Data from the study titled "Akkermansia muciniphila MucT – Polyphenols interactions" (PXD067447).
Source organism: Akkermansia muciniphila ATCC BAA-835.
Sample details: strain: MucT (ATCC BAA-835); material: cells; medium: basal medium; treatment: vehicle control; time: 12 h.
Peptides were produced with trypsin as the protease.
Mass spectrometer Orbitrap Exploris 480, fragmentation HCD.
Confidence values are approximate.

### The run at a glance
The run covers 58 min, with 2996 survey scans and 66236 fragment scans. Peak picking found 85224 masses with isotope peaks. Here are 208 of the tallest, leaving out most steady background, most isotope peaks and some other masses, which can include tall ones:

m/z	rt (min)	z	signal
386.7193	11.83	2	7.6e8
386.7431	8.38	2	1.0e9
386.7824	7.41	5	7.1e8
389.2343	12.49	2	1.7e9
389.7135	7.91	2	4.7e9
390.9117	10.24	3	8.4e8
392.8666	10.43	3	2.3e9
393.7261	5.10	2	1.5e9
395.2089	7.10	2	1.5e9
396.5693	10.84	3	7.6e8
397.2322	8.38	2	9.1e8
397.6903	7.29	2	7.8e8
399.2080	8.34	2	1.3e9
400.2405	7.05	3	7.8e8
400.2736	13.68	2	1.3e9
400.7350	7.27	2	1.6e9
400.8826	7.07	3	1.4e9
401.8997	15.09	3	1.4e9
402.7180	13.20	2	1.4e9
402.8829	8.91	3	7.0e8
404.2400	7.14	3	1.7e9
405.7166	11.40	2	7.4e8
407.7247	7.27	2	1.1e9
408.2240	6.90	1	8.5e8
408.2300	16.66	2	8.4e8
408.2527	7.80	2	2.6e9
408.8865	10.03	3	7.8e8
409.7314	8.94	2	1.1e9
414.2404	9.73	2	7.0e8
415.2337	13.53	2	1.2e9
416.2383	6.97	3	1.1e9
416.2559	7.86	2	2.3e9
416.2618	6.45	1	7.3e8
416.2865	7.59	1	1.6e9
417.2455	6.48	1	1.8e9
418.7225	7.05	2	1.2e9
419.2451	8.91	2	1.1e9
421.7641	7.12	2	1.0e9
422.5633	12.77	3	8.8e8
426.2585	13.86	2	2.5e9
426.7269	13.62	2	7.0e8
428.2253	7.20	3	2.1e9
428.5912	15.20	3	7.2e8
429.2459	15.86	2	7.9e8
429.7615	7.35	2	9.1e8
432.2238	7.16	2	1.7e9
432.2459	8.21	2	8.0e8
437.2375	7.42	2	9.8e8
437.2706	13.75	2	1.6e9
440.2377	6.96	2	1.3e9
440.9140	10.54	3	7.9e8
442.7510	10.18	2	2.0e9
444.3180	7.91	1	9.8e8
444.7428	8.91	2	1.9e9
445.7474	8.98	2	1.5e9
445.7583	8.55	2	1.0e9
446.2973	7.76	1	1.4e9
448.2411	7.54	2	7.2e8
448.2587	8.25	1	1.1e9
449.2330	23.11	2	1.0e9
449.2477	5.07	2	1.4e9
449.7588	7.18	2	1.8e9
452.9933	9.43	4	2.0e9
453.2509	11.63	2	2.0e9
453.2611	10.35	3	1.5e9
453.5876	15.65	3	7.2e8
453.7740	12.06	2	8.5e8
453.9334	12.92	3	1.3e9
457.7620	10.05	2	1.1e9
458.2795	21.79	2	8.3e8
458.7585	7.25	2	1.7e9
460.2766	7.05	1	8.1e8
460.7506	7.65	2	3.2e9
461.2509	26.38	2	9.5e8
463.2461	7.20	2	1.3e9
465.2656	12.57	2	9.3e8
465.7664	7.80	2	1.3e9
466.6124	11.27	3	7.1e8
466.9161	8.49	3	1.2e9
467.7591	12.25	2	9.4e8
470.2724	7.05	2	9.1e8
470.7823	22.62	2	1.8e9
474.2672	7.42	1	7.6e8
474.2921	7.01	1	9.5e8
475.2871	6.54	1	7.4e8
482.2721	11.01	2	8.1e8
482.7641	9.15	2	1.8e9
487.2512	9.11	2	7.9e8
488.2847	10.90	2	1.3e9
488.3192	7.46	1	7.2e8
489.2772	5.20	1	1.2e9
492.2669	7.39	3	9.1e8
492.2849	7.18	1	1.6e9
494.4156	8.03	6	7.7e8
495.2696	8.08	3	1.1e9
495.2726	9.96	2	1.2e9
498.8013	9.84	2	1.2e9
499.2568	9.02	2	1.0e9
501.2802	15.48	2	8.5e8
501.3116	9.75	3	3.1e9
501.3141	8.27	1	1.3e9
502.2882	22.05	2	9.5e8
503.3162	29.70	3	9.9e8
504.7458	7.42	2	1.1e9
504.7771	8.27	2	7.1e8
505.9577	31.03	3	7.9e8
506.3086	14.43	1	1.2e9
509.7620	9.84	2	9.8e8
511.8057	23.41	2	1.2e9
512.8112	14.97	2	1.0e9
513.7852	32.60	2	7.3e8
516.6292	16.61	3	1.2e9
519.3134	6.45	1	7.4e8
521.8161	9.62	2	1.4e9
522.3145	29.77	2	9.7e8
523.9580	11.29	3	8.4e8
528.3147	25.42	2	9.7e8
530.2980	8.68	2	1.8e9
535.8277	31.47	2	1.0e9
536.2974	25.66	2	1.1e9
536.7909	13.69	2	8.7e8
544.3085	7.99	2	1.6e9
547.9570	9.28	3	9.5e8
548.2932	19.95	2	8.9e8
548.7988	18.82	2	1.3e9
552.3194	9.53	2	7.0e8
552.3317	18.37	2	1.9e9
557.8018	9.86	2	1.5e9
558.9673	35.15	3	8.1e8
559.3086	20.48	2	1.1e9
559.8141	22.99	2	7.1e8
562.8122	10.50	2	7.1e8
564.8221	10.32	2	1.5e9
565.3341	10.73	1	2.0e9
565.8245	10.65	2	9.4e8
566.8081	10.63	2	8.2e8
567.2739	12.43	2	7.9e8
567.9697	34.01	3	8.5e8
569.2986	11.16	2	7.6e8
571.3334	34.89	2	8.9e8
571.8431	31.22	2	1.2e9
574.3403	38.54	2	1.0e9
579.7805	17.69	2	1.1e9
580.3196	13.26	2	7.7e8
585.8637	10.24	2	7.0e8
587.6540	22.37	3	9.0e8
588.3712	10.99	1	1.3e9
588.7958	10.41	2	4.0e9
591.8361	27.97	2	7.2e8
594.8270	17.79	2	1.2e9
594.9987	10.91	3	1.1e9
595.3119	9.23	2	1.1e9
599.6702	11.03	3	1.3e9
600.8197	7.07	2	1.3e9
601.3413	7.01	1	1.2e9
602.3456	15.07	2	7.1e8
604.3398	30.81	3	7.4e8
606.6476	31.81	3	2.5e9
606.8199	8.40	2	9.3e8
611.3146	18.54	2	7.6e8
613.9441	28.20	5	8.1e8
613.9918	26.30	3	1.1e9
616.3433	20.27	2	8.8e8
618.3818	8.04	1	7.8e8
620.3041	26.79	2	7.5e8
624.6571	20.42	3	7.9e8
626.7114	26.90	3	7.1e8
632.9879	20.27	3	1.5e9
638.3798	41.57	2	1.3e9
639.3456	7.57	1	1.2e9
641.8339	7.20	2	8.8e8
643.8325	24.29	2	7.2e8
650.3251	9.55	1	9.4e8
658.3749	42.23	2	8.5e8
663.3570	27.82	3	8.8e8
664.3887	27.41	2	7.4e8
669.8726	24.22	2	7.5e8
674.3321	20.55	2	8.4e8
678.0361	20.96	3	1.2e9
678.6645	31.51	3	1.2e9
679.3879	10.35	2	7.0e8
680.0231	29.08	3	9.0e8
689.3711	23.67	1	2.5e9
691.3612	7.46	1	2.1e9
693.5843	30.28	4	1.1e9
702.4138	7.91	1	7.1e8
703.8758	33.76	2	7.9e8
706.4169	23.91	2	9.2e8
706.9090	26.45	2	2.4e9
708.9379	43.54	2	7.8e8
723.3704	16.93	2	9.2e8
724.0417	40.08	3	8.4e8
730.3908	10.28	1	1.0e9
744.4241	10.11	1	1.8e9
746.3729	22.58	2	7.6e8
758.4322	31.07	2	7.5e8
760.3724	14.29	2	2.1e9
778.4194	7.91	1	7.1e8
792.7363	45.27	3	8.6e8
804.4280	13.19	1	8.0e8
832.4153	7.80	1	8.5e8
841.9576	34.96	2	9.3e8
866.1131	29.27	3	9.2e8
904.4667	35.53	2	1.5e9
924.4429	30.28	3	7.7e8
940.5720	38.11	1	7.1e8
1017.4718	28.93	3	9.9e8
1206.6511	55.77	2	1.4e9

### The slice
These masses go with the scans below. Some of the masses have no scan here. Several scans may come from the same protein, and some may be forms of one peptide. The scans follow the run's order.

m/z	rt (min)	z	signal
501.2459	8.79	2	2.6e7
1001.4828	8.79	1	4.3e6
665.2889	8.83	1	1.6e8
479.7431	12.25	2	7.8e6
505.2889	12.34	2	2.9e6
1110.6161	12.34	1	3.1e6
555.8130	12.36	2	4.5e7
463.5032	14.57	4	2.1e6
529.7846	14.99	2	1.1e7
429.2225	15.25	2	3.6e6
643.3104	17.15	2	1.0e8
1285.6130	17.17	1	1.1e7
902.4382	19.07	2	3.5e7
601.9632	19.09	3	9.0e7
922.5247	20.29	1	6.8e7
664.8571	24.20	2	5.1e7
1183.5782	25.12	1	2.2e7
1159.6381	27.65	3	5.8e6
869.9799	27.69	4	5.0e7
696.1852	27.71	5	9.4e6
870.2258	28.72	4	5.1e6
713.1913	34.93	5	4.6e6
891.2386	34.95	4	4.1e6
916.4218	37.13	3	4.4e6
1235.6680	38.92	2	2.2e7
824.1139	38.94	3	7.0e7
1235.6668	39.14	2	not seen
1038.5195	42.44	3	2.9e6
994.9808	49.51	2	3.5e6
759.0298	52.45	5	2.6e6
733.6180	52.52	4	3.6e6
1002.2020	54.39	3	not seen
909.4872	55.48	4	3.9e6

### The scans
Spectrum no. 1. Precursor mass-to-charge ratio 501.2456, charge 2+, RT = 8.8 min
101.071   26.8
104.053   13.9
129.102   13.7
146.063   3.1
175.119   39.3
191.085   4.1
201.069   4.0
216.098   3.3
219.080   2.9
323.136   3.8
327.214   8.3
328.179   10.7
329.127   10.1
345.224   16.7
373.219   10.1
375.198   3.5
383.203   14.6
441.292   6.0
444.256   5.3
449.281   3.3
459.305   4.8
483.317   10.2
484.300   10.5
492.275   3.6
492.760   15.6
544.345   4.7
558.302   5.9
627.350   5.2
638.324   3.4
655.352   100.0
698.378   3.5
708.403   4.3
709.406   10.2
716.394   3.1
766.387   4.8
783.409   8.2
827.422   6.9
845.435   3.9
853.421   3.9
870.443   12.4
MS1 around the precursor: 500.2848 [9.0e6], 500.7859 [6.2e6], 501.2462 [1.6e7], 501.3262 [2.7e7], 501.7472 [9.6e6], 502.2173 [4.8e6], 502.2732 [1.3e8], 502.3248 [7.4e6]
Peak identities: y1 at 175.119 | y3 at 373.219 | y4 at 444.256 | y5 at 558.302 | y6 at 655.352 | y6 2+ at 328.179 | y7 at 783.409 | y8 at 870.443 | b2 at 219.080 | y6-NH3 at 638.324 | y7-NH3 at 766.387 | y7-H2O 2+ at 383.203 | y8-NH3 at 853.421 | b2-H2O at 201.069 | b3-H2O at 329.127 | a2 at 191.085 | int(SQ) at 216.098 | Q immonium at 101.071 | M immonium at 104.053
Peptide call: MSQPNAPTR
Chance of being right: 99%
Source protein: Prepilin-type N-terminal cleavage/methylation domain-containing protein (Amuc_1523, B2ULF7)
Looks chimeric with: REVIEAER [z=2] - y3 at 375.198 | b6 at 698.378 | y6 at 716.394 | b7 at 827.422 | y7 at 845.435

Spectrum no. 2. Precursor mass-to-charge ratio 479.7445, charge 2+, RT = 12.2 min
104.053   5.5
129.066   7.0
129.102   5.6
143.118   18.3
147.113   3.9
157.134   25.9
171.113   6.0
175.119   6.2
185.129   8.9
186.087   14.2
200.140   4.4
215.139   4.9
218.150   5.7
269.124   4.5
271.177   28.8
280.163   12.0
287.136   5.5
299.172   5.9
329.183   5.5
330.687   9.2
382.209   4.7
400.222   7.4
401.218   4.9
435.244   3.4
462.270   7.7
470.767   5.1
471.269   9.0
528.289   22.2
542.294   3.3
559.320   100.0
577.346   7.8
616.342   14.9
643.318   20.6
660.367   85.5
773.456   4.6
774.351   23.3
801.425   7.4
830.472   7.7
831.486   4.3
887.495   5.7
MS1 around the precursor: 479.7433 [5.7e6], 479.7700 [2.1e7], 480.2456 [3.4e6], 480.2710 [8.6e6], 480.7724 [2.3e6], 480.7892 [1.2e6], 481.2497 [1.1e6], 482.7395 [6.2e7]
Peak identities: y4 at 471.269 | y5 at 528.289 | y6 at 643.318 | y7 at 774.351 | b2 at 185.129 | a2 at 157.134 | M immonium at 104.053
Peptide call: AIMDGPARQ
Chance of being right: 99%
Source protein: RND efflux system, outer membrane lipoprotein, NodT family (Amuc_2043, B2UP82)
Looks chimeric with: AGGITPSTVR [z=2] - b2 at 129.066 | y1 at 175.119 | b3 at 186.087 | b4 at 299.172 | b5 at 400.222 | y4 at 462.270 | y5 at 559.320 | y6 at 660.367 | y7 at 773.456 | y8 at 830.472 | y9 at 887.495

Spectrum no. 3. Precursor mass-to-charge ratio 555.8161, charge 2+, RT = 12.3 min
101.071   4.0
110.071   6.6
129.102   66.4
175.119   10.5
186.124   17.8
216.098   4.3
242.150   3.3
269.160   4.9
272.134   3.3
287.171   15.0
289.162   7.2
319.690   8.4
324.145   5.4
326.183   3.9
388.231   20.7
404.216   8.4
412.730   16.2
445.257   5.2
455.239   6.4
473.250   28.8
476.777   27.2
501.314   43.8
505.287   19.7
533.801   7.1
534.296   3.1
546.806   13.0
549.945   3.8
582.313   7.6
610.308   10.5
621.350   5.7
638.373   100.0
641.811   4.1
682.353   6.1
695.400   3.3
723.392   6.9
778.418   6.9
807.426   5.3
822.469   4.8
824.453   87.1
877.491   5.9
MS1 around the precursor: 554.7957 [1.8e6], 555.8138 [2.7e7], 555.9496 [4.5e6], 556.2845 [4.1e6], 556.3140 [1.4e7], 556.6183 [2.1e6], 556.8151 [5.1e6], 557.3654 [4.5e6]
Peak identities: y1 at 175.119 | y2 at 289.162 | y3 at 388.231 | y4 at 501.314 | y5 at 638.373 | y5 2+ at 319.690 | y6 at 824.453 | y6 2+ at 412.730 | y7 2+ at 476.777 | y8 2+ at 505.287 | b3 at 287.171 | b4 at 473.250 | b5 at 610.308 | b6 at 723.392 | b7 at 822.469 | y2-NH3 at 272.134 | y5-NH3 at 621.350 | y6-NH3 at 807.426 | y6-NH3 2+ at 404.216 | b3-H2O at 269.160 | b4-H2O at 455.239 | a4 at 445.257 | a5 at 582.313 | a6 at 695.400 | precursor-H2O 2+ at 546.806 | int(GK) at 186.124 | int(WH) at 324.145 | H immonium at 110.071
Peptide call: TGKWHLVNR
Chance of being right: 90%
Source protein: Prepilin-type N-terminal cleavage/methylation domain-containing protein (Amuc_1523, B2ULF7)

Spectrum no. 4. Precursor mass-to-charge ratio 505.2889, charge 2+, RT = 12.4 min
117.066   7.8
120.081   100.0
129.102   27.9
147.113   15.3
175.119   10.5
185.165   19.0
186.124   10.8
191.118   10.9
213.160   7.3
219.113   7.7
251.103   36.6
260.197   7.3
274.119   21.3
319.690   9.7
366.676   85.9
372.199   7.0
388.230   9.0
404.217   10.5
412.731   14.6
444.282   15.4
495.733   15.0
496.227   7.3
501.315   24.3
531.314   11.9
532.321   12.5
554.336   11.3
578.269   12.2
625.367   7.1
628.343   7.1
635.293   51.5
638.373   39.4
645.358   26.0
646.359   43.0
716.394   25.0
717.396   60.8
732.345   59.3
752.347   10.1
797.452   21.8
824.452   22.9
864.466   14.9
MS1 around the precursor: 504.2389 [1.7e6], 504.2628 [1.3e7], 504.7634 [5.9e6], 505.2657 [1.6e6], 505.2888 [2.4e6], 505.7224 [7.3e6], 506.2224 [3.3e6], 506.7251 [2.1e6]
Compared with scan 3, this peptide measures about 101.05 Da lighter. The two peak together, so the shorter may have broken off the longer in the ion source. The peaks in common include that scan's y1, y3, y4, y5, y5 2+, y6 and y6 2+. Shifted by that mass: that scan's b4 to 372.199 (b3 here).
Peak identities: y1 at 175.119 | y3 at 388.230 | y4 at 501.315 | y5 at 638.373 | y5 2+ at 319.690 | y6 at 824.452 | y6 2+ at 412.731 | b2 at 186.124 | b3 at 372.199 | y6-NH3 2+ at 404.217
Peptide call: GKWHLVNR
Chance of being right: 98%
Source protein: Prepilin-type N-terminal cleavage/methylation domain-containing protein (Amuc_1523, B2ULF7)

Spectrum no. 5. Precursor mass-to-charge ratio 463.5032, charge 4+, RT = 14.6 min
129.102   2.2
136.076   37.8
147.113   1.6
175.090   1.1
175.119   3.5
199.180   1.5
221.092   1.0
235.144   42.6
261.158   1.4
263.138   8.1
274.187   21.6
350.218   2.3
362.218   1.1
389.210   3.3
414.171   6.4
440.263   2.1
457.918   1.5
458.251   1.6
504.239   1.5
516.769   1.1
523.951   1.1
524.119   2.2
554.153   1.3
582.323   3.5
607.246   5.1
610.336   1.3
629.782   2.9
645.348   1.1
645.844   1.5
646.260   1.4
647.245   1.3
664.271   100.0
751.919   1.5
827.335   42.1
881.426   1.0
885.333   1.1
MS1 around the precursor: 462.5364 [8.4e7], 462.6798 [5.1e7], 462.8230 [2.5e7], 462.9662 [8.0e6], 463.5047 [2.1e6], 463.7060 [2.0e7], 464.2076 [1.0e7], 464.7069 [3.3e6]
Peak identities: no assignments
Peptide call: unidentified

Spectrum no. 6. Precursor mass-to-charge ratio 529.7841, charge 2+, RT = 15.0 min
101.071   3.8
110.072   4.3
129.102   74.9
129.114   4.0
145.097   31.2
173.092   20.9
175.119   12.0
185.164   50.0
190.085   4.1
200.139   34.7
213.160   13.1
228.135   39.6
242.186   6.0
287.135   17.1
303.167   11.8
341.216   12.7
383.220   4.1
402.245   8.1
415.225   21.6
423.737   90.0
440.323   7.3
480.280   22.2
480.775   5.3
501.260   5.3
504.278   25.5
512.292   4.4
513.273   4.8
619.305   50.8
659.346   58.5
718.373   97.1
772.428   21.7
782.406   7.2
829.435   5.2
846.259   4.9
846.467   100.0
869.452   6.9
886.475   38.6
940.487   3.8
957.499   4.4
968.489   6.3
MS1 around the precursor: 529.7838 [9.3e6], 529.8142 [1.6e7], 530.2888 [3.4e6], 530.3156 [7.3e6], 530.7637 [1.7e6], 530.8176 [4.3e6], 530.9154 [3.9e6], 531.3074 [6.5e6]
Peak identities: y1 at 175.119 | y3 at 402.245 | y5 at 659.346 | y6 at 772.428 | y7 at 886.475 | b2 at 173.092 | b3 at 287.135 | y4-H2O at 512.292 | y4-NH3 at 513.273 | y7-NH3 at 869.452 | y8-NH3 at 940.487 | a2 at 145.097 | Q immonium at 101.071 | R immonium at 129.114
Peptide call: TANIEQLNR
Chance of being right: 99%
Source protein: Cation efflux system protein CusA (cusA, A0A6N2VCY2)
Looks chimeric with: VIKVDSIER [z=2] - b2 at 213.160 | b4 at 440.323 | y4 at 504.278 | y5 at 619.305 | y6 at 718.373 | y7 at 846.467

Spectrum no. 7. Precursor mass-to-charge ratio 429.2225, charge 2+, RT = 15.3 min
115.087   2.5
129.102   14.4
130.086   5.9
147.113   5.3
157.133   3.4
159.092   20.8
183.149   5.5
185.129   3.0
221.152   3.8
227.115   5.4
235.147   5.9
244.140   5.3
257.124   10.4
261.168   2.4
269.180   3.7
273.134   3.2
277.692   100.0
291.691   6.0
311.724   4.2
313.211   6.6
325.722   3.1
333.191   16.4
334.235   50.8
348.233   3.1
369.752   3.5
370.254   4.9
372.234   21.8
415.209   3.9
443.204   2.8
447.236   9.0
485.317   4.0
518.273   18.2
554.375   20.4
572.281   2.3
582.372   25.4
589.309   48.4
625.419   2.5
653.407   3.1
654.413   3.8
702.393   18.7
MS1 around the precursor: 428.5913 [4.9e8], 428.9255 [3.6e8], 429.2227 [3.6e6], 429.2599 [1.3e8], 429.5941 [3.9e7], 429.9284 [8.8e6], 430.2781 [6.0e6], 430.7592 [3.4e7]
Peak identities: y1 at 147.113 | b3 at 257.124 | y1-H2O at 129.102 | y1-NH3 at 130.086
Peptide call: NAALPEDK
Chance of being right: 90%
Source protein: Cation efflux system protein CusA (cusA, A0A6N2VCY2)
Looks chimeric with: SRKPIIAANWK [z=3] - b2 at 244.140 | y2 at 333.191 | b3 at 372.234 | y3 at 447.236 | y4 at 518.273 | b5 at 582.372 | y5 at 589.309 | y6 at 702.393

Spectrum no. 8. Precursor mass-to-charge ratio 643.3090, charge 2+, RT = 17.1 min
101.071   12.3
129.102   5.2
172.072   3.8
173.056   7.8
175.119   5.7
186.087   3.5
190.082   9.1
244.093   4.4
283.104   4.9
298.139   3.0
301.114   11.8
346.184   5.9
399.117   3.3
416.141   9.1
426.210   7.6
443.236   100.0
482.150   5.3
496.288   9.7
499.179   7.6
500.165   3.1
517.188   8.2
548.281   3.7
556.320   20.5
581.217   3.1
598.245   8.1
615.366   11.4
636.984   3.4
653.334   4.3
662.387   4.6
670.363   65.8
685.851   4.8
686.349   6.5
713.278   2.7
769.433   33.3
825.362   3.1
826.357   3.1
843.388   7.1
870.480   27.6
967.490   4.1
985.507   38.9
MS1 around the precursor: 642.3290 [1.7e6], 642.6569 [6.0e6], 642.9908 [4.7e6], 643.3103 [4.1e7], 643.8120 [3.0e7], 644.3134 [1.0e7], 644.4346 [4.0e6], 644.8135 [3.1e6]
Peak identities: y1 at 175.119 | y3 at 346.184 | y4 at 443.236 | y5 at 556.320 | y6 at 670.363 | y7 at 769.433 | y8 at 870.480 | y9 at 985.507 | b2 at 173.056 | b3 at 301.114 | b4 at 416.141 | b5 at 517.188 | b8 at 843.388 | y4-NH3 at 426.210 | y6-NH3 at 653.334 | y9-H2O at 967.490 | y10-H2O 2+ at 548.281 | b3-H2O at 283.104 | b4-NH3 at 399.117 | b5-H2O at 499.179 | b5-NH3 at 500.165 | b6-H2O at 598.245 | b7-NH3 at 713.278 | b8-NH3 at 826.357 | int(GN) at 172.072 | int(GQ) at 186.087 | int(QD) at 244.093 | Q immonium at 101.071
Peptide call: DGQDTVNLPGNR
Chance of being right: 99%
Source protein: Prepilin-type N-terminal cleavage/methylation domain-containing protein (Amuc_1523, B2ULF7)

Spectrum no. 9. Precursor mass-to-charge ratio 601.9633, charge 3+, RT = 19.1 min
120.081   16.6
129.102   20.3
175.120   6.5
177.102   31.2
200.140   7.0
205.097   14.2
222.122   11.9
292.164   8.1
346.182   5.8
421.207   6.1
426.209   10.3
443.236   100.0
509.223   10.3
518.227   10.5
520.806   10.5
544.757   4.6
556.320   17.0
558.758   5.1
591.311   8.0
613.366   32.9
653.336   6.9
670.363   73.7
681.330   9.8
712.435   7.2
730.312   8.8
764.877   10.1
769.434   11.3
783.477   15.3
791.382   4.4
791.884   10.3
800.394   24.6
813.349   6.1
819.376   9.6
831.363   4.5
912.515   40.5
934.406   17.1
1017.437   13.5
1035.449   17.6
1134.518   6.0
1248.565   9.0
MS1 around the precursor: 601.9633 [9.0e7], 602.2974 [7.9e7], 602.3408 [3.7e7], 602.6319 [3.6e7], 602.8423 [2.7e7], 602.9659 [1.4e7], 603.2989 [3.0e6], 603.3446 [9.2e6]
Against scan 8, the neutral mass is about 518.26 Da heavier. Recurring here: that scan's y1, y3, y4, y5, y6 and y7. Shifted by that mass: scan 8's b3 to 819.376 (b8 here), b4 to 934.406 (b9 here), b5 to 1035.449 (b10 here).
Peak identities: y1 at 175.120 | y3 at 346.182 | y4 at 443.236 | y4 2+ at 222.122 | y5 at 556.320 | y6 at 670.363 | y7 at 769.434 | y14 2+ at 764.877 | y15 2+ at 800.394 | b2 at 205.097 | b8 at 819.376 | b9 at 934.406 | b10 at 1035.449 | b10 2+ at 518.227 | b11 at 1134.518 | b12 at 1248.565 | b13 2+ at 681.330 | y4-NH3 at 426.209 | y6-NH3 at 653.336 | y15-H2O 2+ at 791.382 | y15-NH3 2+ at 791.884 | b10-H2O at 1017.437 | b10-H2O 2+ at 509.223 | b11-H2O 2+ at 558.758 | a2 at 177.102 | F immonium at 120.081
Peptide call: GFASRDGQDTVNLPGNR
Chance of being right: 99%
Source protein: Prepilin-type N-terminal cleavage/methylation domain-containing protein (Amuc_1523, B2ULF7)
Looks chimeric with: YKEAVPVLER [z=2] - b2 at 292.164 | b3 at 421.207 | b5 at 591.311 | y5 at 613.366 | y6 at 712.435 | y7 at 783.477 | y8 at 912.515

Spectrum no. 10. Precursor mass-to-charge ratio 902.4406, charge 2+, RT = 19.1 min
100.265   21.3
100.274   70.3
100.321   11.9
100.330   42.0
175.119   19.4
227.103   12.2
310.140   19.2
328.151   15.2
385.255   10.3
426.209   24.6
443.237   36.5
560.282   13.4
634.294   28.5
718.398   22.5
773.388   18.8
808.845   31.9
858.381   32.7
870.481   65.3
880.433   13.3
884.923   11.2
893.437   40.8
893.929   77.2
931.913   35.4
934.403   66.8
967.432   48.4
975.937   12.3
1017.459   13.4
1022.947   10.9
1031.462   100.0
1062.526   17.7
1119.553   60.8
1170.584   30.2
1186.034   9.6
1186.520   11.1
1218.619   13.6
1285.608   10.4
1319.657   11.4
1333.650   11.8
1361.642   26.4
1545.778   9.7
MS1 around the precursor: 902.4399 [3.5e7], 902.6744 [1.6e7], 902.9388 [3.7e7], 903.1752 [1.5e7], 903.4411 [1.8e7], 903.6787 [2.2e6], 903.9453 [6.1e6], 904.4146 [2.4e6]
The same neutral mass as scan 9, at another charge and at about the same time. Recurring here: scan 9's b9, y1 and y4.
Peak identities: y1 at 175.119 | y4 at 443.237 | y8 at 870.481 | y11 at 1170.584 | y12 at 1285.608 | b6 at 634.294 | b9 at 934.403 | b13 at 1361.642 | y4-NH3 at 426.209 | a13 at 1333.650 | precursor-H2O 2+ at 893.437 | precursor-NH3 2+ at 893.929
Peptide call: GFASRDGQDTVNLPGNR
Chance of being right: 90%
Source protein: Prepilin-type N-terminal cleavage/methylation domain-containing protein (Amuc_1523, B2ULF7)
Looks chimeric with: NAEQQERHEQHGGDVFAQPETVGGASEGPFNKR [z=4] - y6 at 718.398 | y10 at 1062.526 | y11 at 1119.553 | y12 at 1218.619

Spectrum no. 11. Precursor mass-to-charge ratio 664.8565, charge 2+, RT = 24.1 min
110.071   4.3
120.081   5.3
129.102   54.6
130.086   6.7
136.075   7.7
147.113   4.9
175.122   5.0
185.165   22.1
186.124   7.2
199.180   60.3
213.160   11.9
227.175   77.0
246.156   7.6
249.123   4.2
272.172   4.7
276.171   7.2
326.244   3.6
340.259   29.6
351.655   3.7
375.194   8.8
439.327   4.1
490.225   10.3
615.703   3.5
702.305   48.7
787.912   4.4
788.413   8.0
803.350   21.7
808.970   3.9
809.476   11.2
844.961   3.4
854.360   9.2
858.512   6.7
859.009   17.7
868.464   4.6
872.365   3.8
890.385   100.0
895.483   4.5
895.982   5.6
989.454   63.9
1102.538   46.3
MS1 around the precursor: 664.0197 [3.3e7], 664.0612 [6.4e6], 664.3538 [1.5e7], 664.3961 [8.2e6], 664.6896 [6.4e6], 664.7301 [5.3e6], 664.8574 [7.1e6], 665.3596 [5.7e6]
Peak identities: y2 at 246.156 | y4 at 490.225 | y6 at 702.305 | y6 2+ at 351.655 | y7 at 803.350 | y8 at 890.385 | y9 at 989.454 | y10 at 1102.538 | b2 at 227.175 | b3 at 340.259 | b4 at 439.327 | a2 at 199.180 | int(IV-CO) at 185.165 | int(IV) at 213.160 | int(IIV) at 326.244
Peptide call: LIIVSTPDDEAR
Chance of being right: 99%
Source protein: Prepilin-type N-terminal cleavage/methylation domain-containing protein (Amuc_1523, B2ULF7)

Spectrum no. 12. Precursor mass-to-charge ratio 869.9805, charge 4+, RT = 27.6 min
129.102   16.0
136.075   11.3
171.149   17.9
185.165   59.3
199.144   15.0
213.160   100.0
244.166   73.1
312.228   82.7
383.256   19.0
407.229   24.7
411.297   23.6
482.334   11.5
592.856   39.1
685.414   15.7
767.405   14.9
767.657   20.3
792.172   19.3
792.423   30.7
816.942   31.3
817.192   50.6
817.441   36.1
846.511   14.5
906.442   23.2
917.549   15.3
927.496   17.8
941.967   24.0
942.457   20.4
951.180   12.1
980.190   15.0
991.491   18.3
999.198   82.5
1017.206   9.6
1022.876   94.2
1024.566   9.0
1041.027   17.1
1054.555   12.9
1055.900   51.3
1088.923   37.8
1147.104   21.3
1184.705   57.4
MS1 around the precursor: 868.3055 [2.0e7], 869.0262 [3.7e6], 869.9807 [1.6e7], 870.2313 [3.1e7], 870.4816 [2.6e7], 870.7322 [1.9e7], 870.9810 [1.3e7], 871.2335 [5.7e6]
Peak identities: y2 at 244.166 | y3 at 407.229 | y8 at 846.511 | y9 at 917.549 | y12 at 1184.705 | y12 2+ at 592.856 | y14 2+ at 685.414 | y27 3+ at 927.496 | y28 3+ at 951.180 | y29 3+ at 980.190 | y30 3+ at 999.198 | y31 3+ at 1022.876 | y32 3+ at 1055.900 | y32 4+ at 792.172 | y33 3+ at 1088.923 | y33 4+ at 816.942 | b2 at 213.160 | b3 at 312.228 | b4 at 411.297 | b5 at 482.334 | b21 2+ at 1054.555 | b23 2+ at 1147.104 | y1-H2O at 129.102 | a2 at 185.165 | int(VV-CO) at 171.149 | int(VV) at 199.144 | Y immonium at 136.075 | y32 4+ iso1 at 792.423 | y33 4+ iso1 at 817.192 | y33 4+ iso2 at 817.441
Peptide call: LVVVAGSAGNGKEERPTPMVDGKPGLAGGIVIYPK
Chance of being right: 90%
Source protein: Prepilin-type N-terminal cleavage/methylation domain-containing protein (Amuc_1523, B2ULF7)

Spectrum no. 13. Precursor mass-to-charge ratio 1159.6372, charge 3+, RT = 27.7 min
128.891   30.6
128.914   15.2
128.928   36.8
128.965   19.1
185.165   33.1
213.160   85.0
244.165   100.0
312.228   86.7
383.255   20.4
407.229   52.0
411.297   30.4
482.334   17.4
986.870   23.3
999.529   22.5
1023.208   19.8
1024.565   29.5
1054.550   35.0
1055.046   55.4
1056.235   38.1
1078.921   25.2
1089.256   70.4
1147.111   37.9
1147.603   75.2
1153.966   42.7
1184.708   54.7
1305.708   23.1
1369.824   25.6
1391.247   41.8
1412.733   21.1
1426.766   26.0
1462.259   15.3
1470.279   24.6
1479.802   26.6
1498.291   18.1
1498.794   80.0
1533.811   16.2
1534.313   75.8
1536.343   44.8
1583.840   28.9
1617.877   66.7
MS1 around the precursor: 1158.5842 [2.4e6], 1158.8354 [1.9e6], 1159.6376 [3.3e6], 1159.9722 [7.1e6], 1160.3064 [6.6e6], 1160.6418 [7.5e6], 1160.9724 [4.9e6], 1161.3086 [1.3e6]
Same neutral mass as scan 12, in a different charge state and at about the same time. Recurring here: that scan's b3, b4, b5, b21 2+, b23 2+, y2, y3 and y12.
Peak identities: y2 at 244.165 | y3 at 407.229 | y12 at 1184.708 | y14 at 1369.824 | y30 2+ at 1498.291 | y31 2+ at 1533.811 | b2 at 213.160 | b3 at 312.228 | b4 at 411.297 | b5 at 482.334 | b21 2+ at 1054.550 | b23 2+ at 1147.111 | b31-H2O 2+ at 1470.279 | a2 at 185.165 | precursor-NH3 3+ at 1153.966 | b21 2+ iso1 at 1055.046 | b23 2+ iso1 at 1147.603
Peptide call: LVVVAGSAGNGKEERPTPMVDGKPGLAGGIVIYPK
Chance of being right: 60%
Source protein: Prepilin-type N-terminal cleavage/methylation domain-containing protein (Amuc_1523, B2ULF7), if the peptide is right

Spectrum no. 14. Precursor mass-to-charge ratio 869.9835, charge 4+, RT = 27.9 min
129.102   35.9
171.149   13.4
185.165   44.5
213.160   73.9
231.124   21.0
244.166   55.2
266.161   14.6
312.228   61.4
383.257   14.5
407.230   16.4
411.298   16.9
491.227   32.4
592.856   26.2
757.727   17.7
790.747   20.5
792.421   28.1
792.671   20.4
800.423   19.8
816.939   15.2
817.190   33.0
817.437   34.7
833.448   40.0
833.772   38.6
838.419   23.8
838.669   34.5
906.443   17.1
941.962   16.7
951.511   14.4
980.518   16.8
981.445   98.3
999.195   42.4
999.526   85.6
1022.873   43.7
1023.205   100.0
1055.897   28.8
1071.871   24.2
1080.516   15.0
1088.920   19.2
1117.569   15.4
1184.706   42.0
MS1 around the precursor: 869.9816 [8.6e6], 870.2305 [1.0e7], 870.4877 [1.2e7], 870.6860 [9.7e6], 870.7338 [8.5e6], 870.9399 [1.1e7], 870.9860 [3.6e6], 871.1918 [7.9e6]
The same precursor as scan 12 and at about the same time. Shared peaks include that scan's y3, y12, y12 2+, y30 3+, y31 3+, y32 3+, y33 3+ and y33 4+.
Peak identities: y2 at 244.166 | y3 at 407.230 | y12 at 1184.706 | y12 2+ at 592.856 | y30 3+ at 999.195 | y31 3+ at 1022.873 | y32 3+ at 1055.897 | y33 3+ at 1088.920 | y33 4+ at 816.939 | b2 at 213.160 | b3 at 312.228 | b4 at 411.298 | b17 2+ at 833.448 | y1-H2O at 129.102 | a2 at 185.165 | y33 4+ iso1 at 817.190 | y33 4+ iso2 at 817.437 | y30 3+ iso1 at 999.526 | y31 3+ iso1 at 1023.205
Peptide call: LVVVAGSAGNGKEERPTPMVDGKPGLAGGIVIYPK
Chance of being right: 60%
Source protein: Prepilin-type N-terminal cleavage/methylation domain-containing protein (Amuc_1523, B2ULF7), if the peptide is right

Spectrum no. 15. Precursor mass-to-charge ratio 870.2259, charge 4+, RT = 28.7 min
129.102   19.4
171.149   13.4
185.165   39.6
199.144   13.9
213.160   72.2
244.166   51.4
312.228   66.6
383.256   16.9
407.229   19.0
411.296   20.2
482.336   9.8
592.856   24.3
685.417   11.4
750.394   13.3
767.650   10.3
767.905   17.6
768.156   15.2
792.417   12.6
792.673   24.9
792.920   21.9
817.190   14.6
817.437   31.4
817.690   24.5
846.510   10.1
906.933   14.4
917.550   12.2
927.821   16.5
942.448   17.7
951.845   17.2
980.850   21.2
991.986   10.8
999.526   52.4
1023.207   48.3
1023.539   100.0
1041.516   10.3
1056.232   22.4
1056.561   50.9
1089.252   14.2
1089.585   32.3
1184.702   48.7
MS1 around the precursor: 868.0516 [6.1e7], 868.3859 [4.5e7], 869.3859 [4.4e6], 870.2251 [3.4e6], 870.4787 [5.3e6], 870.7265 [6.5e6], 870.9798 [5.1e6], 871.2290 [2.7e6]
Relative to scan 12, this peptide measures about 0.98 Da heavier. Recurring here: scan 12's b5, y2, y3, y8, y9, y12, y12 2+ and y14 2+. Moved by the same mass, divided by the ion's charge: that scan's y27 3+ to 927.821, y30 3+ to 999.526, y31 3+ to 1023.207, y32 3+ to 1056.232, y32 4+ to 792.417.
Peak identities: y2 at 244.166 | y3 at 407.229 | y8 at 846.510 | y9 at 917.550 | y12 at 1184.702 | y12 2+ at 592.856 | y14 2+ at 685.417 | y27 3+ at 927.821 | y30 3+ at 999.526 | y31 3+ at 1023.207 | y32 3+ at 1056.232 | y32 4+ at 792.417 | y33 3+ at 1089.252 | y33 4+ at 817.190 | b2 at 213.160 | b3 at 312.228 | b4 at 411.296 | b5 at 482.336 | y1-H2O at 129.102 | a2 at 185.165 | int(VV-CO) at 171.149 | int(VV) at 199.144 | y32 4+ iso1 at 792.673 | y32 4+ iso2 at 792.920 | y33 4+ iso1 at 817.437 | y33 4+ iso2 at 817.690 | y31 3+ iso1 at 1023.539 | y32 3+ iso1 at 1056.561 | y33 3+ iso1 at 1089.585
Peptide call: LVVVAGSAGN(deam)GKEERPTPMVDGKPGLAGGIVIYPK
Chance of being right: 65%
Source protein: Prepilin-type N-terminal cleavage/methylation domain-containing protein (Amuc_1523, B2ULF7), if the peptide is right

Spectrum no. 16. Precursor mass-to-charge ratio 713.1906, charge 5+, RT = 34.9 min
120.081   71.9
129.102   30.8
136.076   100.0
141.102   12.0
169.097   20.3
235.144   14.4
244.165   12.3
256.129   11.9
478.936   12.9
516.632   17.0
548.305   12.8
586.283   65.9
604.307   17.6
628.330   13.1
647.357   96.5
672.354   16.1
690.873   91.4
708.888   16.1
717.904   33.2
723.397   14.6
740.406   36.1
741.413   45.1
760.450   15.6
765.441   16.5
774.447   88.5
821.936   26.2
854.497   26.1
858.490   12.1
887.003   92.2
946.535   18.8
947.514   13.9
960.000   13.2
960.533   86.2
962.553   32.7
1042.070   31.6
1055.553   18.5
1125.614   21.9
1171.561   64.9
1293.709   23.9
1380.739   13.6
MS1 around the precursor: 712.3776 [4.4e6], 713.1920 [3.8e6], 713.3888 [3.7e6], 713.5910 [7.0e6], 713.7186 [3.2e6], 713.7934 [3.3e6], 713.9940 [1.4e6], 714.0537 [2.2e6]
Peak identities: y5 at 548.305 | y9 at 962.553 | y10 at 1125.614 | y12 at 1293.709 | y12 2+ at 647.357 | y13 at 1380.739 | y13 2+ at 690.873 | y14 2+ at 740.406 | y15 2+ at 821.936 | y19 3+ at 672.354 | b6 at 723.397 | b12 2+ at 717.904 | b12 3+ at 478.936 | b13 2+ at 774.447 | b13 3+ at 516.632 | b15 2+ at 858.490 | b16 2+ at 887.003 | b17 2+ at 960.533 | b18 2+ at 1042.070 | y1-H2O at 129.102 | b13-H2O 2+ at 765.441 | int(PA-CO) at 141.102 | int(PA) at 169.097 | int(SPA) at 256.129 | F immonium at 120.081 | Y immonium at 136.076
Peptide call: TGKWHLVNRLQTLPAGFYVSPAYSTLLEGSKK
Chance of being right: 90%
Source protein: Prepilin-type N-terminal cleavage/methylation domain-containing protein (Amuc_1523, B2ULF7)

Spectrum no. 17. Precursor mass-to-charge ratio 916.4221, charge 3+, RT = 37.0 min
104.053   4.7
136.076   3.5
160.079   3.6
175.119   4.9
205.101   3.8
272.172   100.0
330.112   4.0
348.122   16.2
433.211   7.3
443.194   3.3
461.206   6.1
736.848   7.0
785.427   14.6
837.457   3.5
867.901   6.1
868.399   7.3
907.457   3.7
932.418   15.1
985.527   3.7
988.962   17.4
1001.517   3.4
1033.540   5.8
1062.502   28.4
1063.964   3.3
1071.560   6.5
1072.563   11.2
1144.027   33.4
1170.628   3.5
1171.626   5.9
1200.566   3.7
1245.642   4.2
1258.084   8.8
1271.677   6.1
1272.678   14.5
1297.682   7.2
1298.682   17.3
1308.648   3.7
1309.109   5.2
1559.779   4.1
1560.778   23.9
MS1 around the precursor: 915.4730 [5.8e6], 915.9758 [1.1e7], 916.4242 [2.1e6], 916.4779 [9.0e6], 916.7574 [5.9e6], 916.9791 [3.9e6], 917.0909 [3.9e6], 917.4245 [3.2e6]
Peak identities: y1 at 175.119 | y13 2+ at 736.848 | y15 2+ at 867.901 | y16 2+ at 932.418 | y17 2+ at 988.962 | y18 2+ at 1062.502 | y19 2+ at 1144.027 | y20 2+ at 1200.566 | y21 2+ at 1258.084 | b3 at 348.122 | b4 at 461.206 | b3-H2O at 330.112 | b4-H2O at 443.194 | a2 at 205.101 | a4 at 433.211 | M immonium at 104.053 | Y immonium at 136.076 | y15 2+ iso1 at 868.399
Peptide call: MTDIYFIEFDEEGRMSQPNAPTR
Chance of being right: 90%
Source protein: Prepilin-type N-terminal cleavage/methylation domain-containing protein (Amuc_1523, B2ULF7)
Looks chimeric with: FDPTVTVSFHLTVDPR [z=2] - y2 at 272.172 | y7 at 837.457 | y9 at 1071.560 | y10 at 1170.628 | y11 at 1271.677 | b14 at 1559.779

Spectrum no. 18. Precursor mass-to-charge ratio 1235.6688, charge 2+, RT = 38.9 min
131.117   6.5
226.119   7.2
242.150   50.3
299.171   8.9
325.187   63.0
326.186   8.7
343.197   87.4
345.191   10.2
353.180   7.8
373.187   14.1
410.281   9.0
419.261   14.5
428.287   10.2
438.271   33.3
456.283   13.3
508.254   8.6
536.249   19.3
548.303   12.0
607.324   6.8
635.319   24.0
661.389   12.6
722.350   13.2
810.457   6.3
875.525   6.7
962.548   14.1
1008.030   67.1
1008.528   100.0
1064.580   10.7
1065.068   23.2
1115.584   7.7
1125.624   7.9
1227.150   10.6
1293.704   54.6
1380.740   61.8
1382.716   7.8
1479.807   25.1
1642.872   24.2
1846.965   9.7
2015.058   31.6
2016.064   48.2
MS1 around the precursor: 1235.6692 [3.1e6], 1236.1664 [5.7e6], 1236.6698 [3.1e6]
Compared with scan 16, the neutral mass is about 1091.59 Da lighter. The peaks in common include scan 16's y5, y9, y10, y12 and y13.
Peak identities: y4 at 419.261 | y5 at 548.303 | y6 at 661.389 | y8 at 875.525 | y9 at 962.548 | y10 at 1125.624 | y12 at 1293.704 | y13 at 1380.740 | y14 at 1479.807 | y15 at 1642.872 | y17 at 1846.965 | y19 at 2015.058 | y19 2+ at 1008.030 | y20 2+ at 1064.580 | b2 at 242.150 | b3 at 343.197 | b4 at 456.283 | b3-H2O at 325.187 | b4-H2O at 438.271 | b8-H2O at 810.457 | a4 at 428.287 | precursor-NH3 2+ at 1227.150 | int(PAG) at 226.119 | int(PAGF) at 373.187 | int(PAGFY) at 536.249 | int(PAGFYV) at 635.319 | y19 2+ iso1 at 1008.528 | y19 iso1 at 2016.064
Peptide call: LQTLPAGFYVSPAYSTLLEGSKK
Chance of being right: 99%
Source protein: Prepilin-type N-terminal cleavage/methylation domain-containing protein (Amuc_1523, B2ULF7)

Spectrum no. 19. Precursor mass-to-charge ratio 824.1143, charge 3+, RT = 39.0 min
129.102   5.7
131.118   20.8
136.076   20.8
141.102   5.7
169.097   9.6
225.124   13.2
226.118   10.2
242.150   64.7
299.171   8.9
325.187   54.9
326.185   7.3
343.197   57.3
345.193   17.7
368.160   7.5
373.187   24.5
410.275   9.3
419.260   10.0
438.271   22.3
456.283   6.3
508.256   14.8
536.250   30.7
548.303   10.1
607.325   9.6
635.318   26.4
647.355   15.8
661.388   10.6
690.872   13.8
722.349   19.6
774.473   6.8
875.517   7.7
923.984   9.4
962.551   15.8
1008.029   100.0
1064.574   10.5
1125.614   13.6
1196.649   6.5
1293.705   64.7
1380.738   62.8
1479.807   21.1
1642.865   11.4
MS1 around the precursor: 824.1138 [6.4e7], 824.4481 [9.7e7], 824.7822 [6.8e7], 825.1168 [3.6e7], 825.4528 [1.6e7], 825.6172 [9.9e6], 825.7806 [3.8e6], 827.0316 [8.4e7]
Same neutral mass as scan 18, in a different charge state and at about the same time. The peaks in common include scan 18's y9, y10, y12, y13, y14, y15, y19 2+ and y20 2+.
Peak identities: y4 at 419.260 | y5 at 548.303 | y6 at 661.388 | y7 at 774.473 | y8 at 875.517 | y9 at 962.551 | y10 at 1125.614 | y11 at 1196.649 | y12 at 1293.705 | y12 2+ at 647.355 | y13 at 1380.738 | y13 2+ at 690.872 | y14 at 1479.807 | y15 at 1642.865 | y17 2+ at 923.984 | y19 2+ at 1008.029 | y20 2+ at 1064.574 | b2 at 242.150 | b3 at 343.197 | b4 at 456.283 | y1-H2O at 129.102 | b2-NH3 at 225.124 | b3-H2O at 325.187 | int(PA-CO) at 141.102 | int(PA) at 169.097 | int(PAG) at 226.118 | int(GFY) at 368.160 | int(PAGF) at 373.187 | int(PAGFY) at 536.250 | int(PAGFYV) at 635.318 | Y immonium at 136.076
Peptide call: LQTLPAGFYVSPAYSTLLEGSKK
Chance of being right: 99%
Source protein: Prepilin-type N-terminal cleavage/methylation domain-containing protein (Amuc_1523, B2ULF7)

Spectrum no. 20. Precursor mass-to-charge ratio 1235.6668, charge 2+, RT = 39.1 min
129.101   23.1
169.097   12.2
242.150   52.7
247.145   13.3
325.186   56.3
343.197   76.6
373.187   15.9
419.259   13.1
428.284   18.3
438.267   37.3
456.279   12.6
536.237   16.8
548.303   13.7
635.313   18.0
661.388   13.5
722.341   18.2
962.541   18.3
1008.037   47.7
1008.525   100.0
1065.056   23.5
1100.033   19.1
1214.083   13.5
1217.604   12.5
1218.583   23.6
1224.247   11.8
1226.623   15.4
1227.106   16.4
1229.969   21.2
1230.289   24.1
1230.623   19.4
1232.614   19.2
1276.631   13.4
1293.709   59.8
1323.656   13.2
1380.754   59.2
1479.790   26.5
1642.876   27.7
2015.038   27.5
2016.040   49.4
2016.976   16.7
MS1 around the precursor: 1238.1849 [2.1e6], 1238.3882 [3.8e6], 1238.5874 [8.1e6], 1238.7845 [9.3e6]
Same neutral mass as scan 19, in a different charge state and at about the same time. Recurring here: scan 19's y5, y6, y9, y12, y13, y14, y15 and y19 2+.
Peak identities: y4 at 419.259 | y5 at 548.303 | y6 at 661.388 | y9 at 962.541 | y12 at 1293.709 | y13 at 1380.754 | y14 at 1479.790 | y15 at 1642.876 | y19 at 2015.038 | y19 2+ at 1008.037 | b2 at 242.150 | b3 at 343.197 | b4 at 456.279 | y1-H2O at 129.101 | b3-H2O at 325.186 | b4-H2O at 438.267 | a4 at 428.284 | int(PA) at 169.097 | int(PAGF) at 373.187 | y19 iso1 at 2016.040
Peptide call: LQTLPAGFYVSPAYSTLLEGSKK
Chance of being right: 99%
Source protein: Prepilin-type N-terminal cleavage/methylation domain-containing protein (Amuc_1523, B2ULF7)

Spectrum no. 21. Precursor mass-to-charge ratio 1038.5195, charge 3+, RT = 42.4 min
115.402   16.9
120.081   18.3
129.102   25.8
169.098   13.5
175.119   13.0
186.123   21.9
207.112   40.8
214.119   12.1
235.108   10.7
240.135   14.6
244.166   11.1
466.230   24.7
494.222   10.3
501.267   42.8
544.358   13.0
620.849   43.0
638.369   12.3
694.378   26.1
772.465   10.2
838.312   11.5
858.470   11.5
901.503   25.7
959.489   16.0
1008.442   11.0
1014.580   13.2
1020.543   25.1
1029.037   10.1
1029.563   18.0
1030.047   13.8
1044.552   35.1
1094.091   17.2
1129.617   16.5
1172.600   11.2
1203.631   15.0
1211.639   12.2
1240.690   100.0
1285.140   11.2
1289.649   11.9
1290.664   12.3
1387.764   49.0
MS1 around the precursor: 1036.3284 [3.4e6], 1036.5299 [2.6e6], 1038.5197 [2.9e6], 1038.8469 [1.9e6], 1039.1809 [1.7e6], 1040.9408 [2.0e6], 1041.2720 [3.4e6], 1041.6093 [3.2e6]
Peak identities: no assignments
Peptide call: none found

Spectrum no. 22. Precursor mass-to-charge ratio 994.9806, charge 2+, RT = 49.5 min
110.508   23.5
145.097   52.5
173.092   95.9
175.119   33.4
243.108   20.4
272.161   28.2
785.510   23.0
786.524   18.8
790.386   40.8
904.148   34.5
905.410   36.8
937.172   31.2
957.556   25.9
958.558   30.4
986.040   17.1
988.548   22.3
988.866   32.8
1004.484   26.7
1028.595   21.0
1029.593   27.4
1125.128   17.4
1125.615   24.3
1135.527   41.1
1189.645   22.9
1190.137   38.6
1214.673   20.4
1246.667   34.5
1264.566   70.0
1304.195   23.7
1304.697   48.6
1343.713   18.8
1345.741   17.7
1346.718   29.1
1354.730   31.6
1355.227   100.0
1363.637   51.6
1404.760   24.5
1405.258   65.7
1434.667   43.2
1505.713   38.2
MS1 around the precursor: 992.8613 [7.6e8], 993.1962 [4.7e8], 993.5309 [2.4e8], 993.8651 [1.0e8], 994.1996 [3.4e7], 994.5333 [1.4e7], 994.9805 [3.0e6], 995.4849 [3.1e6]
Peak identities: y1 at 175.119 | y7 at 790.386 | y8 at 905.410 | y9 at 1004.484 | y10 at 1135.527 | y11 at 1264.566 | y12 at 1363.637 | y13 at 1434.667 | y14 at 1505.713 | b3 at 243.108
Peptide call: GQGLQAAVEMVDGMVQEAR
Chance of being right: 99%
Source protein: Prepilin-type N-terminal cleavage/methylation domain-containing protein (Amuc_1523, B2ULF7)

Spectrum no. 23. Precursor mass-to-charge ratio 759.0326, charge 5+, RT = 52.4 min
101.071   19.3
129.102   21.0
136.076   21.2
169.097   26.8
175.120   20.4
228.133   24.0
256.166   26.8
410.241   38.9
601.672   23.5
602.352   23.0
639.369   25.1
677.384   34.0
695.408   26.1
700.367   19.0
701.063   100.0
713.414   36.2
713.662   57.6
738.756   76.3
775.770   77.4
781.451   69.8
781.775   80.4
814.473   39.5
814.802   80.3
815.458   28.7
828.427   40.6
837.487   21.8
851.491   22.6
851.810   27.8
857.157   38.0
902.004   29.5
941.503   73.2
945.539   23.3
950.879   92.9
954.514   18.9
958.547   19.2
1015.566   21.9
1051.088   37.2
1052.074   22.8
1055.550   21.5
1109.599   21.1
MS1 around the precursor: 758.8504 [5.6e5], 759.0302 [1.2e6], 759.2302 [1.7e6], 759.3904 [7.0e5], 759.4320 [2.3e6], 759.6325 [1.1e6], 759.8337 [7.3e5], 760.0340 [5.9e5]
Peak identities: y1 at 175.120 | y11 2+ at 602.352 | y13 2+ at 695.408 | y16 2+ at 837.487 | y17 2+ at 902.004 | y17 3+ at 601.672 | y18 2+ at 958.547 | y18 3+ at 639.369 | y19 2+ at 1015.566 | y19 3+ at 677.384 | y20 2+ at 1051.088 | y20 3+ at 701.063 | y21 3+ at 738.756 | y22 3+ at 781.451 | y23 3+ at 814.473 | y24 3+ at 857.157 | y27 3+ at 950.879 | b3 at 256.166 | b8 at 700.367 | b9 at 828.427 | b10 at 941.503 | b12 at 1109.599 | y8-NH3 at 945.539 | int(PA) at 169.097 | int(QV) at 228.133 | int(AQIP) at 410.241 | Q immonium at 101.071 | y23 3+ iso1 at 814.802
Peptide call: AALASSQAQIPAIQVQIANLENAVSVLAGRAPGHIRR
Chance of being right: 90%
Source protein: RND efflux system, outer membrane lipoprotein, NodT family (Amuc_2043, B2UP82)

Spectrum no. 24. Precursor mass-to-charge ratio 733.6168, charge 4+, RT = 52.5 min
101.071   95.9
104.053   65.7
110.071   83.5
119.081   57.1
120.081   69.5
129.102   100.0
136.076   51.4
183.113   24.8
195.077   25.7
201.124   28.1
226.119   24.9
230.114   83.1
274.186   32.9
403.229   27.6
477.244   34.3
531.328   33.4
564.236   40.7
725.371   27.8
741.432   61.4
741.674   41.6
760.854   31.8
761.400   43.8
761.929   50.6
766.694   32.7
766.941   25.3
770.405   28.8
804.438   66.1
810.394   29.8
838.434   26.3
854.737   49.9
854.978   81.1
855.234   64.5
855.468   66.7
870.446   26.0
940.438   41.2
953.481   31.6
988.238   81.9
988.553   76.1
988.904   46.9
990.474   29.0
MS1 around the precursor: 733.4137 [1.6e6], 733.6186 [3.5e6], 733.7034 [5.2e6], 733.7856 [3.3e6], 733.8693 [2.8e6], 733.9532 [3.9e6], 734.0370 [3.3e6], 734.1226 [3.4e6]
Peak identities: y9 at 990.474 | y14 2+ at 760.854 | y15 2+ at 810.394 | y17 2+ at 940.438 | b11 at 953.481 | b11 2+ at 477.244 | b23 3+ at 766.694 | y1-H2O at 129.102 | Q immonium at 101.071 | M immonium at 104.053
Peptide call: GGGRGQGLQAAVEMVDGMVQEARLDAMGK
Chance of being right: 60%
Source protein: Prepilin-type N-terminal cleavage/methylation domain-containing protein (Amuc_1523, B2ULF7), if the peptide is right

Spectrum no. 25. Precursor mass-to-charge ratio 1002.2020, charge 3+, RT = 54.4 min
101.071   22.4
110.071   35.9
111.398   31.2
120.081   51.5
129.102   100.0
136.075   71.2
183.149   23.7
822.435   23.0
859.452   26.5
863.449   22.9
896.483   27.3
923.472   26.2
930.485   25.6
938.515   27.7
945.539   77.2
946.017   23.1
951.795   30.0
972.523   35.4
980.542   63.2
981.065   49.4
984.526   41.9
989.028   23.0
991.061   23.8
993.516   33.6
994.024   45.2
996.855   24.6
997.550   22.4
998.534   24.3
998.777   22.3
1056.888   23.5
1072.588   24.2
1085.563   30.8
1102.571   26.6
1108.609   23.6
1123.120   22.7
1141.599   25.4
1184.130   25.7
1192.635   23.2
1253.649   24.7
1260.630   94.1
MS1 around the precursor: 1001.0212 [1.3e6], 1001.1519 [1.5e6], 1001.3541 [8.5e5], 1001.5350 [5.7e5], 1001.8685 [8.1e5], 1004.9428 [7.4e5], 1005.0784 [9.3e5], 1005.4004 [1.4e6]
Peak identities: y9 at 859.452 | y10 at 930.485 | y12 at 1102.571 | b10 at 896.483 | y11-NH3 at 984.526 | y12-NH3 at 1085.563 | F immonium at 120.081 | Y immonium at 136.075
Peptide call: AANAEVGVAIANYFPTISLTAAGGLASADLR
Chance of being right: 35%
Source protein: RND efflux system, outer membrane lipoprotein, NodT family (Amuc_2043, B2UP82), if the peptide is right

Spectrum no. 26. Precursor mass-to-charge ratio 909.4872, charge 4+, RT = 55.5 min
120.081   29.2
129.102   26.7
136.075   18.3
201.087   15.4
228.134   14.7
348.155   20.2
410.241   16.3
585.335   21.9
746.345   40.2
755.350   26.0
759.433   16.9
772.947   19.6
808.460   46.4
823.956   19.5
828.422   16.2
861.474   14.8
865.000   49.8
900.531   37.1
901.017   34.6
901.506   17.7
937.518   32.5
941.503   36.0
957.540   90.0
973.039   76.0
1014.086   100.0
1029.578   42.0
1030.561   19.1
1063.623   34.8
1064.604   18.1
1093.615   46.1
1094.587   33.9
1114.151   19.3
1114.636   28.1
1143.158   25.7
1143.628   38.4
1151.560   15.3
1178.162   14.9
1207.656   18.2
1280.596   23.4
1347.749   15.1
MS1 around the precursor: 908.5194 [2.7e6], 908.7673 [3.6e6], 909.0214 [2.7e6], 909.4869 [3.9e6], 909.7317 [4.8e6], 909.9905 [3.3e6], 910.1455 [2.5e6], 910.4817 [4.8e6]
Peak identities: y13 2+ at 772.947 | y14 2+ at 808.460 | y15 2+ at 865.000 | y16 2+ at 900.531 | y17 2+ at 957.540 | y18 2+ at 1014.086 | y19 2+ at 1063.623 | y20 2+ at 1114.151 | y21 2+ at 1178.162 | b2 at 201.087 | b3 at 348.155 | b10 at 1151.560 | b11 at 1280.596 | b13 2+ at 755.350 | b13-H2O 2+ at 746.345 | int(LN) at 228.134 | F immonium at 120.081 | Y immonium at 136.075
Peptide call: AEFLAARNDYEQTVLNALAEVSSTLIQRDKLR
Chance of being right: 90%
Source protein: RND efflux system, outer membrane lipoprotein, NodT family (Amuc_2043, B2UP82)

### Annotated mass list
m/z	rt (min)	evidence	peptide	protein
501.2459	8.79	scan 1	MSQPNAPTR	Prepilin-type N-terminal cleavage/methylation domain-containing protein (B2ULF7)
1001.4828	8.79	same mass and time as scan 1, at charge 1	MSQPNAPTR	Prepilin-type N-terminal cleavage/methylation domain-containing protein (B2ULF7)
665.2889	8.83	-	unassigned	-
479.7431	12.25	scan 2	AIMDGPARQ	RND efflux system, outer membrane lipoprotein, NodT family (B2UP82)
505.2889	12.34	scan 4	GKWHLVNR	Prepilin-type N-terminal cleavage/methylation domain-containing protein (B2ULF7)
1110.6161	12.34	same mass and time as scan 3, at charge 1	TGKWHLVNR	Prepilin-type N-terminal cleavage/methylation domain-containing protein (B2ULF7)
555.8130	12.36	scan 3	TGKWHLVNR	Prepilin-type N-terminal cleavage/methylation domain-containing protein (B2ULF7)
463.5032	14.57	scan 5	unassigned	-
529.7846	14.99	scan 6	TANIEQLNR	cusA
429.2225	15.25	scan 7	NAALPEDK	cusA
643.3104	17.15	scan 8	DGQDTVNLPGNR	Prepilin-type N-terminal cleavage/methylation domain-containing protein (B2ULF7)
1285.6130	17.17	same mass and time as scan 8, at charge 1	DGQDTVNLPGNR	Prepilin-type N-terminal cleavage/methylation domain-containing protein (B2ULF7)
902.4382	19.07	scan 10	GFASRDGQDTVNLPGNR	Prepilin-type N-terminal cleavage/methylation domain-containing protein (B2ULF7)
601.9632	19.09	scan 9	GFASRDGQDTVNLPGNR	Prepilin-type N-terminal cleavage/methylation domain-containing protein (B2ULF7)
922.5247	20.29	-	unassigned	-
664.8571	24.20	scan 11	LIIVSTPDDEAR	Prepilin-type N-terminal cleavage/methylation domain-containing protein (B2ULF7)
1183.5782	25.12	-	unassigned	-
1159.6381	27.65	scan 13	LVVVAGSAGNGKEERPTPMVDGKPGLAGGIVIYPK (uncertain)	Prepilin-type N-terminal cleavage/methylation domain-containing protein (B2ULF7), if the peptide is right
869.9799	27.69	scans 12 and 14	LVVVAGSAGNGKEERPTPMVDGKPGLAGGIVIYPK	Prepilin-type N-terminal cleavage/methylation domain-containing protein (B2ULF7)
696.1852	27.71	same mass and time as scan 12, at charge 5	LVVVAGSAGNGKEERPTPMVDGKPGLAGGIVIYPK	Prepilin-type N-terminal cleavage/methylation domain-containing protein (B2ULF7)
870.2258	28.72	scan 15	LVVVAGSAGN(deam)GKEERPTPMVDGKPGLAGGIVIYPK (uncertain)	Prepilin-type N-terminal cleavage/methylation domain-containing protein (B2ULF7), if the peptide is right
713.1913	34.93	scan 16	TGKWHLVNRLQTLPAGFYVSPAYSTLLEGSKK	Prepilin-type N-terminal cleavage/methylation domain-containing protein (B2ULF7)
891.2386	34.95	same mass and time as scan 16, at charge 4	TGKWHLVNRLQTLPAGFYVSPAYSTLLEGSKK	Prepilin-type N-terminal cleavage/methylation domain-containing protein (B2ULF7)
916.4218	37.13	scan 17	MTDIYFIEFDEEGRMSQPNAPTR	Prepilin-type N-terminal cleavage/methylation domain-containing protein (B2ULF7)
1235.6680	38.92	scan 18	LQTLPAGFYVSPAYSTLLEGSKK	Prepilin-type N-terminal cleavage/methylation domain-containing protein (B2ULF7)
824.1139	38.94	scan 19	LQTLPAGFYVSPAYSTLLEGSKK	Prepilin-type N-terminal cleavage/methylation domain-containing protein (B2ULF7)
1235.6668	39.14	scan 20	LQTLPAGFYVSPAYSTLLEGSKK	Prepilin-type N-terminal cleavage/methylation domain-containing protein (B2ULF7)
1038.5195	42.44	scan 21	unassigned	-
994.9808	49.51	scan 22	GQGLQAAVEMVDGMVQEAR	Prepilin-type N-terminal cleavage/methylation domain-containing protein (B2ULF7)
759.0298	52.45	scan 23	AALASSQAQIPAIQVQIANLENAVSVLAGRAPGHIRR	RND efflux system, outer membrane lipoprotein, NodT family (B2UP82)
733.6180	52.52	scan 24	GGGRGQGLQAAVEMVDGMVQEARLDAMGK (uncertain)	Prepilin-type N-terminal cleavage/methylation domain-containing protein (B2ULF7), if the peptide is right
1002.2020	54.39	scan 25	AANAEVGVAIANYFPTISLTAAGGLASADLR (only a guess)	RND efflux system, outer membrane lipoprotein, NodT family (B2UP82), if the peptide is right
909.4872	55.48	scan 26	AEFLAARNDYEQTVLNALAEVSSTLIQRDKLR	RND efflux system, outer membrane lipoprotein, NodT family (B2UP82)

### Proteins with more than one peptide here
- Scans 1, 3, 4, 8, 9, 10, 11, 12, 16, 17, 18, 19, 20 and 22: 11 peptides of Prepilin-type N-terminal cleavage/methylation domain-containing protein (Amuc_1523, B2ULF7). These scans cover residues 63-81, 93-104, 118-149 and 159-233 of its 248 residues. Scans 13, 14, 15 and 24 may belong here too.
- Scans 2, 23 and 26: 3 peptides of RND efflux system, outer membrane lipoprotein, NodT family (Amuc_2043, B2UP82). These scans cover residues 225-261, 362-393 and 469-477 of its 477 residues. Scan 25 may belong here too.
- Scans 6 and 7: 2 peptides of Cation efflux system protein CusA (cusA, A0A6N2VCY2). These scans cover residues 236-244 and 420-427 of its 1052 residues.